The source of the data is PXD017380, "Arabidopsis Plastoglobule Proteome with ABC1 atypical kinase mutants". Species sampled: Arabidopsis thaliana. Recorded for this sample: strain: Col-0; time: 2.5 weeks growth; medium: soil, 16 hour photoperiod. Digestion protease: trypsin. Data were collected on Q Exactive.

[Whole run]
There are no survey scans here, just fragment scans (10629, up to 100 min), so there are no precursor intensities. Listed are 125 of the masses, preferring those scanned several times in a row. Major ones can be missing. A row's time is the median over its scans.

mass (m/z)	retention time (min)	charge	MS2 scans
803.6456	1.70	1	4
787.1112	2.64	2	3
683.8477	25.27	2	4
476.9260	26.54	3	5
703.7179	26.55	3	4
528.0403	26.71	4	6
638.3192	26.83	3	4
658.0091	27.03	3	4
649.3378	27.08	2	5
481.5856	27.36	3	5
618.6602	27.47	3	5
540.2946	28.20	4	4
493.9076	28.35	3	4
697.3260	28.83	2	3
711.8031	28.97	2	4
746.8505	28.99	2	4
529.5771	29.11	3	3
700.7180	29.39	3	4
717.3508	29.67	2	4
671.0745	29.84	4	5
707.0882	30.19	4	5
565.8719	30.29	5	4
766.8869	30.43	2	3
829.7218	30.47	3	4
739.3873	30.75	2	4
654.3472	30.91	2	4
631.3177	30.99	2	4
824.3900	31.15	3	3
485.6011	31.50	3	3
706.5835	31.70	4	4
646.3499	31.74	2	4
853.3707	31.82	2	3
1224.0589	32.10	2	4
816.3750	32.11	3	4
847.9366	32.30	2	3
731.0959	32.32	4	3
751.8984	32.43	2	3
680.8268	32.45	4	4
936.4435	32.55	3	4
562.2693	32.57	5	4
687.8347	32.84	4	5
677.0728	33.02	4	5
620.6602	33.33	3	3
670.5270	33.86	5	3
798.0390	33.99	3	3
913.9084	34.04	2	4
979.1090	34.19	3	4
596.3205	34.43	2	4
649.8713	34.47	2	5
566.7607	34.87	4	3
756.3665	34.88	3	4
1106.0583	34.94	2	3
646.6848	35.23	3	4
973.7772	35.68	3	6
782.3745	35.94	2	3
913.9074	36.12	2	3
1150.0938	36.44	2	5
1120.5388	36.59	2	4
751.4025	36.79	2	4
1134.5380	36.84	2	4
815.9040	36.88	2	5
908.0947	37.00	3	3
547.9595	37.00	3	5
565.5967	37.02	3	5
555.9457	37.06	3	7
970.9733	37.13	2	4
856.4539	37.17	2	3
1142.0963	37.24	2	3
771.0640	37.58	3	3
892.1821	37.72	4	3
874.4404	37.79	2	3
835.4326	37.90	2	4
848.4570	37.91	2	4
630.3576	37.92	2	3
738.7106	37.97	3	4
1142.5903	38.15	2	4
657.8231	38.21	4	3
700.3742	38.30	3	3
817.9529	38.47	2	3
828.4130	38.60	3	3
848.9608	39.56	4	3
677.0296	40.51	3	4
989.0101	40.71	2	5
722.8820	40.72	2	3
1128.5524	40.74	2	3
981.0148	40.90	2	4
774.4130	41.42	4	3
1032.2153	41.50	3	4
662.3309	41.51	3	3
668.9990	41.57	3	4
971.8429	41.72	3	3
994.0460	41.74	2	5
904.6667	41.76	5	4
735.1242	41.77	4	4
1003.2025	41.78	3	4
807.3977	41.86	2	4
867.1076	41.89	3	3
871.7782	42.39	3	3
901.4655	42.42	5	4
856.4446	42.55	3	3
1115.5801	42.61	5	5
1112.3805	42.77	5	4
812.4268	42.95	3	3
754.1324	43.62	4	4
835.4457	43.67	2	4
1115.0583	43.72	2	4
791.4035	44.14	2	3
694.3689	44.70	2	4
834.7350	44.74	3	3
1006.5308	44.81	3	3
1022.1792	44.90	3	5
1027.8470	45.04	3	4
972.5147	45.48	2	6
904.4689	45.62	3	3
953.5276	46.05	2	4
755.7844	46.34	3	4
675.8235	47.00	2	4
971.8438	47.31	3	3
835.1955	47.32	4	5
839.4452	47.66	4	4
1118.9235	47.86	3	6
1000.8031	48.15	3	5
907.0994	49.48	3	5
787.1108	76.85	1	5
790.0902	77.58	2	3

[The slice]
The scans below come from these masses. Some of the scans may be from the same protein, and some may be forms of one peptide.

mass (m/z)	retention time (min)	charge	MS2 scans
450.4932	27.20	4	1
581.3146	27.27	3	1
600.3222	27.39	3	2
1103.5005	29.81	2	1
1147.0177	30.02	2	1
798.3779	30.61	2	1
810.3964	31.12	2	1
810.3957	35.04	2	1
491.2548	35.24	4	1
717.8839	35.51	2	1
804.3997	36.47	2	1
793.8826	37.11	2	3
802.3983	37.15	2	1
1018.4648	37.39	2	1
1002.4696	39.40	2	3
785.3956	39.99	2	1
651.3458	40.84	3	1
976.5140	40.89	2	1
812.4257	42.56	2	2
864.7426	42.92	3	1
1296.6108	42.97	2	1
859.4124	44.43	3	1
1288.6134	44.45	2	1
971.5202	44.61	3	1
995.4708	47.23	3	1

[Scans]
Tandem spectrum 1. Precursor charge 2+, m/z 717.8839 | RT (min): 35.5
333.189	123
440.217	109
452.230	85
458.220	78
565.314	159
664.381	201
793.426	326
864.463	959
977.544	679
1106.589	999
Putative peptide: AGTVEIAEVIYNR 0.99
Annotation: b5-H2O = 440.217; y3 = 452.230; b5 = 458.220; y4 = 565.314; y5 = 664.381; y6 = 793.426; y7 = 864.463; y8 = 977.544; y9 = 1106.589

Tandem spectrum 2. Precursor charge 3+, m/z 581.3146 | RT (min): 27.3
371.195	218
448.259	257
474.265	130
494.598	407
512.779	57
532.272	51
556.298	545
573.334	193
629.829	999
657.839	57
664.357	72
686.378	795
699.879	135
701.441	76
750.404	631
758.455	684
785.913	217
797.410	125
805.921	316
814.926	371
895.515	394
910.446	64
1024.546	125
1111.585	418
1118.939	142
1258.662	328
Putative peptide: LEQLFSEHGKVVEAR 0.99
Annotation: b3 = 371.195; y8++ = 448.259; y4 = 474.265; y9++ = 512.779; y10++ = 556.298; y5 = 573.334; y11++ = 629.829; y12++ = 686.378; y6 = 701.441; y13++ = 750.404; y7 = 758.455; y14-H2O++ = 805.921; y14++ = 814.926; y8 = 895.515; y9 = 1024.546; y10 = 1111.585; y11 = 1258.662

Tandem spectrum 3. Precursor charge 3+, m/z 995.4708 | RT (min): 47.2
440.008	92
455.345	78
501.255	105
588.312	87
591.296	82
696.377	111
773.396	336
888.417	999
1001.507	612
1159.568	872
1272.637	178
Putative peptide: GFGFVTMSDVDELNEAISALDGQNLEGR 0.60
Annotation: y9++ = 501.255; y5 = 588.312; b6-H2O = 591.296; y7 = 773.396; y8 = 888.417; y9 = 1001.507; y11 = 1159.568; y12 = 1272.637

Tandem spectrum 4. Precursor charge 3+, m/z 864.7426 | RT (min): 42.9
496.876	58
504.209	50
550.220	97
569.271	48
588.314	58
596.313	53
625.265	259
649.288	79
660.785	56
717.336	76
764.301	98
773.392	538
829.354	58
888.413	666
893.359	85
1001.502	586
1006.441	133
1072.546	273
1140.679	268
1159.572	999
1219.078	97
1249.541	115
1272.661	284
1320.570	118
Putative peptide: VTM(ox)SDVDELNEAISALDGQNLEGR 0.99
Annotation: b5 = 550.220; y5 = 588.314; b6 = 649.288; y7 = 773.392; b8-CH4SO = 829.354; y8 = 888.413; b8 = 893.359; y9 = 1001.502; b9 = 1006.441; y10 = 1072.546; y11 = 1159.572; b11 = 1249.541; y12 = 1272.661; b12 = 1320.570

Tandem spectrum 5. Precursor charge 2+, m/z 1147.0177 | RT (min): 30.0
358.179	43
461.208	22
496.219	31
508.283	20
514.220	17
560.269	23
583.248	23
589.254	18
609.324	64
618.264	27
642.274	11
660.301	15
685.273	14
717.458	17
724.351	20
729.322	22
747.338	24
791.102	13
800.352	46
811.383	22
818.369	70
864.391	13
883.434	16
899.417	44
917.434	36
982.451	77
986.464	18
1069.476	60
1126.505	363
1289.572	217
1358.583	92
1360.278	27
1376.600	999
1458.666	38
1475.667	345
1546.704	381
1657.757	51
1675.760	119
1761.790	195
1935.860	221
Putative peptide: SAAQSSSQAVSYGSGNSDTDVFK 0.99
Annotation: b4 = 358.179; y4 = 508.283; b6-H2O = 514.220; y5 = 609.324; y6 = 724.351; b8-H2O = 729.322; b8 = 747.338; b9-H2O = 800.352; y7 = 811.383; b9 = 818.369; b10-H2O = 899.417; b10 = 917.434; y9 = 982.451; b11-H2O = 986.464; y10 = 1069.476; y11 = 1126.505; y12 = 1289.572; y13-H2O = 1358.583; y13 = 1376.600; y14 = 1475.667; y15 = 1546.704; y16-NH3 = 1657.757; y17 = 1761.790; y19 = 1935.860

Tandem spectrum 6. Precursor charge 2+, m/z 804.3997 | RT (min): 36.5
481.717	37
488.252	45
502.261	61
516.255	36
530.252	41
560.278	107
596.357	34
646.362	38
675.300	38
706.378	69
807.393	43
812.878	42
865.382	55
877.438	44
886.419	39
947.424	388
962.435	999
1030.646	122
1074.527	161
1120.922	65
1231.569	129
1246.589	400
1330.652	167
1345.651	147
Putative peptide: VYVGNLPW(kyn)DVDNGR 0.40
Annotation: y8++ = 481.717; b5-NH3 = 516.255; y5 = 560.278; b6 = 646.362; y6 = 675.300; y7 = 865.382; y8 = 962.435; y11 = 1246.589; y12 = 1345.651

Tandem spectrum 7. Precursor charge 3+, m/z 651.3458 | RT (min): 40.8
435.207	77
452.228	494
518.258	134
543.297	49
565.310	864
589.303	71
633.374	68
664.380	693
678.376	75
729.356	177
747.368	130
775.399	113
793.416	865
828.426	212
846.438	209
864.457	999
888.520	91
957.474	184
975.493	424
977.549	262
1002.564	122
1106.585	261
Against scan 1, the neutral mass is about 517.26 Da heavier. Shared peaks include that scan's y3, y4, y5, y6, y7, y8 and y9. Shifted by that mass: scan 1's b5 to 975.493 (b9 here).
Putative peptide: LFEQAGTVEIAEVIYNR 0.99
Annotation: y3-NH3 = 435.207; y3 = 452.228; b4 = 518.258; y4 = 565.310; b5 = 589.303; y5 = 664.380; b7-H2O = 729.356; b7 = 747.368; y6-H2O = 775.399; y6 = 793.416; b8-H2O = 828.426; b8 = 846.438; y7 = 864.457; b9-H2O = 957.474; b9 = 975.493; y8 = 977.549; y9 = 1106.585

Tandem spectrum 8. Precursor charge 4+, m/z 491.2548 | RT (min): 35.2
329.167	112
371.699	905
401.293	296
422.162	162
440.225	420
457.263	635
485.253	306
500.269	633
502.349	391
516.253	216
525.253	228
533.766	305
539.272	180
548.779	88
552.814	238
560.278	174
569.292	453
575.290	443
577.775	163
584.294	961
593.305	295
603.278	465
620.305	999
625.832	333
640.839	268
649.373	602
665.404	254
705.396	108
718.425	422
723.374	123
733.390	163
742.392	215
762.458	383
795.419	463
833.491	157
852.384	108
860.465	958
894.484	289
Putative peptide: no reliable match

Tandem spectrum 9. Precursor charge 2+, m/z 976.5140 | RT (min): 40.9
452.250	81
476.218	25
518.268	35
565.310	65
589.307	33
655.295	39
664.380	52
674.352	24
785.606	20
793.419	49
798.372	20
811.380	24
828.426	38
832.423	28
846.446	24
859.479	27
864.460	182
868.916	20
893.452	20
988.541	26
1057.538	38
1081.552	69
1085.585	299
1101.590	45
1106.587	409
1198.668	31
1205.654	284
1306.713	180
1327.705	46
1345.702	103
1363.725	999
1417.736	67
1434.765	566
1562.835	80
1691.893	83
Same neutral mass as scan 7, in a different charge state and at about the same time. Recurring here: scan 7's b4, b5, b8, y4, y5, y6, y7 and y9.
Putative peptide: LFEQAGTVEIAEVIYNR 0.99
Annotation: internal FEQA = 476.218; b4 = 518.268; y4 = 565.310; b5 = 589.307; y5 = 664.380; y6 = 793.419; b8-H2O = 828.426; b8 = 846.446; y7 = 864.460; y9 = 1106.587; y10 = 1205.654; y11 = 1306.713; y12-H2O = 1345.702; y12 = 1363.725; y13-NH3 = 1417.736; y13 = 1434.765; y14 = 1562.835; y15 = 1691.893

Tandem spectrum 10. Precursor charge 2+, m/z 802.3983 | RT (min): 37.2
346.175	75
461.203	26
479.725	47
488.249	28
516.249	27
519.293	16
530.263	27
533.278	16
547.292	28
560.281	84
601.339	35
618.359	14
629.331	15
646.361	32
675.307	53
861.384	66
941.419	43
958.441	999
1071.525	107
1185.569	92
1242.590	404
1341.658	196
Putative peptide: VYVGNLPWDVDNGR 0.99
Annotation: y8++ = 479.725; b5-NH3 = 516.249; b5 = 533.278; y5 = 560.281; a6 = 618.359; b6-NH3 = 629.331; b6 = 646.361; y6 = 675.307; y7 = 861.384; y8-NH3 = 941.419; y8 = 958.441; y9 = 1071.525; y10 = 1185.569; y11 = 1242.590; y12 = 1341.658

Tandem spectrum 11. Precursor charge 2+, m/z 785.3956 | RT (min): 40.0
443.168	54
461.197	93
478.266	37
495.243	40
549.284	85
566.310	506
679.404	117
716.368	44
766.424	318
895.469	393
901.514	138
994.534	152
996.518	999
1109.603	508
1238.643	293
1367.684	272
Putative peptide: TTEELTESIPFFR 0.99
Annotation: y4-NH3 = 549.284; y4 = 566.310; y6 = 766.424; y7 = 895.469; y8 = 996.518; y9 = 1109.603; y10 = 1238.643; y11 = 1367.684

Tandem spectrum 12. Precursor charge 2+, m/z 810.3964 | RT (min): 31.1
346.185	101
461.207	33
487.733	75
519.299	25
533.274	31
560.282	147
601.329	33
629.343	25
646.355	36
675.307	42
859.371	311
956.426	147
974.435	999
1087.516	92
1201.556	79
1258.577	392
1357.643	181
Relative to scan 10, this peptide measures about 16.00 Da heavier. Shared peaks include that scan's b5, b6, y5 and y6. Moved by the same mass: scan 10's y8 to 974.435, y9 to 1087.516, y10 to 1201.556, y11 to 1258.577, y12 to 1357.643.
Putative peptide: VYVGNLPW(ox)DVDNGR 0.55 / VYVGNLP(ox)WDVDNGR 0.15
The doubt is over which residue is modified.
Annotation (first sequence): y3 = 346.185; y4 = 461.207; b5 = 533.274; y5 = 560.282; b6 = 646.355; y6 = 675.307; y7-H2O = 859.371; y8-H2O = 956.426; y8 = 974.435; y9 = 1087.516; y10 = 1201.556; y11 = 1258.577; y12 = 1357.643

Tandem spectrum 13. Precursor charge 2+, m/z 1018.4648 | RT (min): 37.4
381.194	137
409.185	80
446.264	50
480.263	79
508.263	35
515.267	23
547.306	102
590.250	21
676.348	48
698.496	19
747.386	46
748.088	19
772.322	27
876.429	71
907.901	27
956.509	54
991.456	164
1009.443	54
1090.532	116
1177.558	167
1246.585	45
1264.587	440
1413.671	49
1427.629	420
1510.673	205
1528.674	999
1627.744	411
Putative peptide: GFGFVTM(diox)SSVDEAETAVEK 0.90
Annotation: a4 = 381.194; b4 = 409.185; y4 = 446.264; a5 = 480.263; b5 = 508.263; y5 = 547.306; y6 = 676.348; y7 = 747.386; b7 = 772.322; y8 = 876.429; y17-NH3++ = 907.901; y9 = 991.456; precursor-H2O++ = 1009.443; y10 = 1090.532; y11 = 1177.558; y12-H2O = 1246.585; y12 = 1264.587; y13 = 1427.629; y14-H2O = 1510.673; y14 = 1528.674; y15 = 1627.744

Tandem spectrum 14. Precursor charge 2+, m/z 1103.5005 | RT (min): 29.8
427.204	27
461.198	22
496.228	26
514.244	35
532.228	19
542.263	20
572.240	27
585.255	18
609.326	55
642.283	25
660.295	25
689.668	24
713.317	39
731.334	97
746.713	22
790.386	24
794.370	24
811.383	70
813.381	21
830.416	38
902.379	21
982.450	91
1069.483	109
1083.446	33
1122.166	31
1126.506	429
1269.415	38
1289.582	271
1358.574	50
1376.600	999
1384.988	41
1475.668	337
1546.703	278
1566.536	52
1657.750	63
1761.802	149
Relative to scan 5, this peptide measures about 87.03 Da lighter. Shared peaks include scan 5's y9, y10, y11, y12, y13, y14, y15 and y17. Moved by the same mass: scan 5's b8 to 660.295 (b7 here), b9 to 731.334 (b8 here).
Putative peptide: AAQSSSQAVSYGSGNSDTDVFK 0.99
Annotation: y5 = 609.326; b7-H2O = 642.283; b7 = 660.295; b8-H2O = 713.317; b8 = 731.334; y7 = 811.383; b9-NH3 = 813.381; y9 = 982.450; y10 = 1069.483; y11 = 1126.506; y12 = 1289.582; y13-H2O = 1358.574; y13 = 1376.600; y14 = 1475.668; y15 = 1546.703; y16-NH3 = 1657.750; y17 = 1761.802

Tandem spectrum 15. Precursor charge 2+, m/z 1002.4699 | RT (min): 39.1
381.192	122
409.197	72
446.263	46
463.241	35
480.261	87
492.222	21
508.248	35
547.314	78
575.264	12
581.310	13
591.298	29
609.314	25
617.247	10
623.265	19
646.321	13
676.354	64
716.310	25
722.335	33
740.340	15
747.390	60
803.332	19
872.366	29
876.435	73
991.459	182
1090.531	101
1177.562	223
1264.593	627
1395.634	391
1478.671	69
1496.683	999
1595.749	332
Relative to scan 13, this peptide measures about 31.99 Da lighter. The peaks in common include that scan's y5, y6, y7, y8, y9, y10, y11 and y12. Moved by the same mass: that scan's b7 to 740.340, y13 to 1395.634, y14 to 1496.683, y15 to 1595.749.
Putative peptide: GFGFVTMSSVDEAETAVEK 0.99
Annotation: y4 = 446.263; y5 = 547.314; b6-H2O = 591.298; y6 = 676.354; b7-H2O = 722.335; b7 = 740.340; y7 = 747.390; y8 = 876.435; y9 = 991.459; y10 = 1090.531; y11 = 1177.562; y12 = 1264.593; y13 = 1395.634; y14-H2O = 1478.671; y14 = 1496.683; y15 = 1595.749

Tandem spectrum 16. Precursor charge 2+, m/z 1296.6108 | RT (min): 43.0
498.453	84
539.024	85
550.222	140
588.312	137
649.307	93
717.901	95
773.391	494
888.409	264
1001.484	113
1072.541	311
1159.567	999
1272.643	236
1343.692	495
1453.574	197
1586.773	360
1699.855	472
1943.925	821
The same neutral mass as scan 4, at another charge and at about the same time. Recurring here: that scan's b5, y5, y7, y8, y9, y10, y11 and y12.
Putative peptide: VTM(ox)SDVDELNEAISALDGQNLEGR 0.99
Annotation: b5 = 550.222; y5 = 588.312; y7 = 773.391; y8 = 888.409; y9 = 1001.484; y10 = 1072.541; y11 = 1159.567; y12 = 1272.643; y13 = 1343.692; y15 = 1586.773; y16 = 1699.855; y18 = 1943.925

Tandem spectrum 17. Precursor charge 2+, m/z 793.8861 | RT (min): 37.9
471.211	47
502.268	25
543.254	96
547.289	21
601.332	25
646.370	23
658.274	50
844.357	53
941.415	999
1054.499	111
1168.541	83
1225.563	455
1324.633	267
Against scan 10, this peptide measures about 17.02 Da lighter. Shifted by that mass, divided by the ion's charge: scan 10's y5 to 543.254, y7 to 844.357, y8 to 941.415, y8++ to 471.211, y9 to 1054.499.
Putative peptide: VYVGNLPWDVDN(-nh3)GR 0.70
Annotation: y8++ = 471.211; y5 = 543.254; y7 = 844.357; y8 = 941.415; y9 = 1054.499; y10 = 1168.541; y11 = 1225.563; y12 = 1324.633

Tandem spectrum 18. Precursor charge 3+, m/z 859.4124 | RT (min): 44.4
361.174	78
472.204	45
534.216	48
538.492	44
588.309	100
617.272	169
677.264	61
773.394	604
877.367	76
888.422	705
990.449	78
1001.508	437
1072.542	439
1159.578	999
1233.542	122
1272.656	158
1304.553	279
Compared with scan 4, the neutral mass is about 15.99 Da lighter. The peaks in common include that scan's y5, y7, y8, y9, y10, y11 and y12. Shifted by that mass: that scan's b8 to 877.367, b9 to 990.449, b11 to 1233.542, b12 to 1304.553.
Putative peptide: VTMSDVDELNEAISALDGQNLEGR 0.90
Annotation: internal DELN = 472.204; b5 = 534.216; y5 = 588.309; y7 = 773.394; b8 = 877.367; y8 = 888.422; b9 = 990.449; y9 = 1001.508; y10 = 1072.542; y11 = 1159.578; b11 = 1233.542; y12 = 1272.656; b12 = 1304.553

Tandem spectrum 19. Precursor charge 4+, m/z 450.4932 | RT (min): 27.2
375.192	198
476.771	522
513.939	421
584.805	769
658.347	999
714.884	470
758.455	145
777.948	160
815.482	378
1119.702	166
Putative peptide: LEQLFSEHGK(cam)VVEAR 0.40 / LEQLFSEH(cam)GKVVEAR 0.30
The doubt is over which residue is modified.
Annotation (first sequence): y3 = 375.192; y8++ = 476.771; y10++ = 584.805; y11++ = 658.347; y12++ = 714.884; y6 = 758.455; y7 = 815.482

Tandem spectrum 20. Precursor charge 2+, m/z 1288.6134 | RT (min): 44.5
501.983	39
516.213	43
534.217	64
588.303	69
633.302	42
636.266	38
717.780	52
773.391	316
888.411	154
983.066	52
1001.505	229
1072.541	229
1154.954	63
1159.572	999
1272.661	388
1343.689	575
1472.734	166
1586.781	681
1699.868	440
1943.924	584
Same neutral mass as scan 18, in a different charge state and at about the same time. The peaks in common include that scan's b5, y5, y7, y8, y9, y10, y11 and y12.
Putative peptide: VTMSDVDELNEAISALDGQNLEGR 0.99
Annotation: b5-H2O = 516.213; b5 = 534.217; y5 = 588.303; b6 = 633.302; y7 = 773.391; y8 = 888.411; y9 = 1001.505; y10 = 1072.541; y11 = 1159.572; y12 = 1272.661; y13 = 1343.689; y14 = 1472.734; y15 = 1586.781; y16 = 1699.868; y18 = 1943.924

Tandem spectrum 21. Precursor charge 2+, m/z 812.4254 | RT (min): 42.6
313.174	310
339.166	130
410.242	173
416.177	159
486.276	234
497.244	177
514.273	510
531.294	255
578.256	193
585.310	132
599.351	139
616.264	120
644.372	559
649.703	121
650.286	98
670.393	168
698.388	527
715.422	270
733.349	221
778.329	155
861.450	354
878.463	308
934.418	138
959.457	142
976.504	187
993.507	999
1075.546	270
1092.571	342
Putative peptide: LFVGNLAYDVNSQAL 0.85
Annotation: internal DVNS = 416.177; b5-NH3 = 514.273; b5 = 531.294; b6 = 644.372; b7-NH3 = 698.388; b7 = 715.422; b8-NH3 = 861.450; b8 = 878.463; b9 = 993.507; b10-NH3 = 1075.546; b10 = 1092.571

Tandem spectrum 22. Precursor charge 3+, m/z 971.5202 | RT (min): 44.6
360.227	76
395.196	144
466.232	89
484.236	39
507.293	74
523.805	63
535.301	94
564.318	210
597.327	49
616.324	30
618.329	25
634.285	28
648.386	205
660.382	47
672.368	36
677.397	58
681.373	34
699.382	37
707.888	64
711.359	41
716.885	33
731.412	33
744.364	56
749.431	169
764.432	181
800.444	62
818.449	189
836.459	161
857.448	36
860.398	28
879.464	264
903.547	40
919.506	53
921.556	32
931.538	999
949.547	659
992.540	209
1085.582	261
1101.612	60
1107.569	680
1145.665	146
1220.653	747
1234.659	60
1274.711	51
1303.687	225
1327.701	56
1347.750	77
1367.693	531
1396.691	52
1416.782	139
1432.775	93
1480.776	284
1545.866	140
Putative peptide: AIVHNITSIPVESALM(ox)LDLDSLGFNVK 0.99
Annotation: y3 = 360.227; y4 = 507.293; b10++ = 523.805; b5 = 535.301; y5 = 564.318; internal PVESAL = 597.327; b6 = 648.386; y6-NH3 = 660.382; b13-H2O++ = 672.368; y6 = 677.397; b13++ = 681.373; b14-H2O++ = 707.888; b14++ = 716.885; b7-H2O = 731.412; b7 = 749.431; y7 = 764.432; b8-H2O = 818.449; b8 = 836.459; y8 = 879.464; a9 = 921.556; b9-H2O = 931.538; b9 = 949.547; y9 = 992.540; y10 = 1107.569; b11 = 1145.665; y11 = 1220.653; b12 = 1274.711; y12-CH4SO = 1303.687; y12 = 1367.693; y13-CH4SO = 1416.782; b14 = 1432.775; y13 = 1480.776; b15 = 1545.866

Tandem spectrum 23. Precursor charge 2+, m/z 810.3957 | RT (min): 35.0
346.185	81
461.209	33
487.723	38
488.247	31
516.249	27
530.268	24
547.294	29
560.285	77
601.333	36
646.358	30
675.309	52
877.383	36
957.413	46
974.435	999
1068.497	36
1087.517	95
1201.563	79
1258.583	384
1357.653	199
Relative to scan 10, the neutral mass is about 15.99 Da heavier. Shared peaks include scan 10's b6, y5 and y6. Shifted by that mass, divided by the ion's charge: scan 10's y7 to 877.383, y8 to 974.435, y8++ to 487.723, y9 to 1087.517, y10 to 1201.563.
Putative peptide: VYVGNLPW(ox)DVDNGR 0.75
Annotation: y3 = 346.185; y4 = 461.209; y8++ = 487.723; b5-NH3 = 516.249; y5 = 560.285; b6 = 646.358; y6 = 675.309; y7 = 877.383; y8-NH3 = 957.413; y8 = 974.435; y9 = 1087.517; y10 = 1201.563; y11 = 1258.583; y12 = 1357.653

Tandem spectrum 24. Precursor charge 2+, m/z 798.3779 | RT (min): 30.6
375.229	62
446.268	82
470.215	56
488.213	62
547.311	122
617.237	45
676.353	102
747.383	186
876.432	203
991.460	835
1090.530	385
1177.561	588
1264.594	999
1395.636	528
Compared with scan 15, this peptide measures about 408.18 Da lighter. Recurring here: that scan's y5, y6, y8, y9, y10, y11, y12 and y13.
Putative peptide: VTMSSVDEAETAVEK 0.99
Annotation: y5 = 547.311; y6 = 676.353; y8 = 876.432; y9 = 991.460; y10 = 1090.530; y11 = 1177.561; y12 = 1264.594; y13 = 1395.636

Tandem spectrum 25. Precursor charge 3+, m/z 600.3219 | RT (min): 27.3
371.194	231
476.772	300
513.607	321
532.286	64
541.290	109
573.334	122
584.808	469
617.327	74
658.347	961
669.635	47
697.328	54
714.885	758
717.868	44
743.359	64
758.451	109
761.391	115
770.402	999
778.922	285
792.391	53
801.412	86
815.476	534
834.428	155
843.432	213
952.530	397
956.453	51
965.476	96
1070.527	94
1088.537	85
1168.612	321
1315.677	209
Compared with scan 2, this peptide measures about 57.02 Da heavier. Recurring here: scan 2's b3 and y5. Shifted by that mass, divided by the ion's charge: that scan's y6 to 758.451, y7 to 815.476, y8 to 952.530, y8++ to 476.772, y9++ to 541.290.
Putative peptide: LEQLFSEHGK(cam)VVEAR 0.85
Annotation: b3 = 371.194; y8++ = 476.772; y9-H2O++ = 532.286; y9++ = 541.290; y5 = 573.334; y10++ = 584.808; y11++ = 658.347; y12++ = 714.885; y6 = 758.451; y13-NH3++ = 770.402; y13++ = 778.922; y7 = 815.476; y14-H2O++ = 834.428; y14++ = 843.432; y8 = 952.530; y10 = 1168.612; y11 = 1315.677

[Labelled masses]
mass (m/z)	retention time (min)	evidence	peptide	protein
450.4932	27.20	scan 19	LEQLFSEHGK(cam)VVEAR (only a guess)	CP31A, if the peptide is right
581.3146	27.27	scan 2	LEQLFSEHGKVVEAR	CP31A
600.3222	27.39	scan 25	LEQLFSEHGK(cam)VVEAR	CP31A
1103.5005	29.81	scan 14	AAQSSSQAVSYGSGNSDTDVFK	HOZ
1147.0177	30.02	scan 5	SAAQSSSQAVSYGSGNSDTDVFK	HOZ
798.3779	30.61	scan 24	VTMSSVDEAETAVEK	CP31A
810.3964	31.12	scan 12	VYVGNLPW(ox)DVDNGR (uncertain)	CP31A, if the peptide is right
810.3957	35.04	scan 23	VYVGNLPW(ox)DVDNGR (uncertain)	CP31A, if the peptide is right
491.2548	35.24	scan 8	unlabelled	-
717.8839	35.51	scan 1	AGTVEIAEVIYNR	CP31A
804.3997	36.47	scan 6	VYVGNLPW(kyn)DVDNGR (only a guess)	CP31A, if the peptide is right
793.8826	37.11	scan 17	VYVGNLPWDVDN(-nh3)GR (uncertain)	CP31A, if the peptide is right
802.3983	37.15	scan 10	VYVGNLPWDVDNGR	CP31A
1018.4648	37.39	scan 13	GFGFVTM(diox)SSVDEAETAVEK	CP31A
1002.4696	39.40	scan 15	GFGFVTMSSVDEAETAVEK	CP31A
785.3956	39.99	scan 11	TTEELTESIPFFR	CHI1
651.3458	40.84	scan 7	LFEQAGTVEIAEVIYNR	CP31A
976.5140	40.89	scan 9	LFEQAGTVEIAEVIYNR	CP31A
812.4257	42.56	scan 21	LFVGNLAYDVNSQAL	CP31A
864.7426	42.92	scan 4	VTM(ox)SDVDELNEAISALDGQNLEGR	CP31A
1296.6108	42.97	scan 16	VTM(ox)SDVDELNEAISALDGQNLEGR	CP31A
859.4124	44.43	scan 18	VTMSDVDELNEAISALDGQNLEGR	CP31A
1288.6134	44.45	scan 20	VTMSDVDELNEAISALDGQNLEGR	CP31A
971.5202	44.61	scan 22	AIVHNITSIPVESALM(ox)LDLDSLGFNVK	HOZ
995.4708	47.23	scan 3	GFGFVTMSDVDELNEAISALDGQNLEGR (uncertain)	CP31A, if the peptide is right

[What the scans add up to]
- Scans 1, 2, 4, 7, 9, 10, 13, 15, 16, 18, 20, 21, 24 and 25: 8 peptides of 31 kDa ribonucleoprotein, chloroplastic (CP31A, Q04836). These scans cover residues 152-166, 169-185, 192-210, 246-274 and 290-313 of its 329 residues. Scans 3, 6, 12, 17, 19 and 23 may belong here too.
- Scans 5, 14 and 22: 3 peptides of Non-canonical heme oxygenase HOZ, chloroplastic (HOZ, Q8LDU1). These scans cover residues 47-69 and 257-283 of its 321 residues.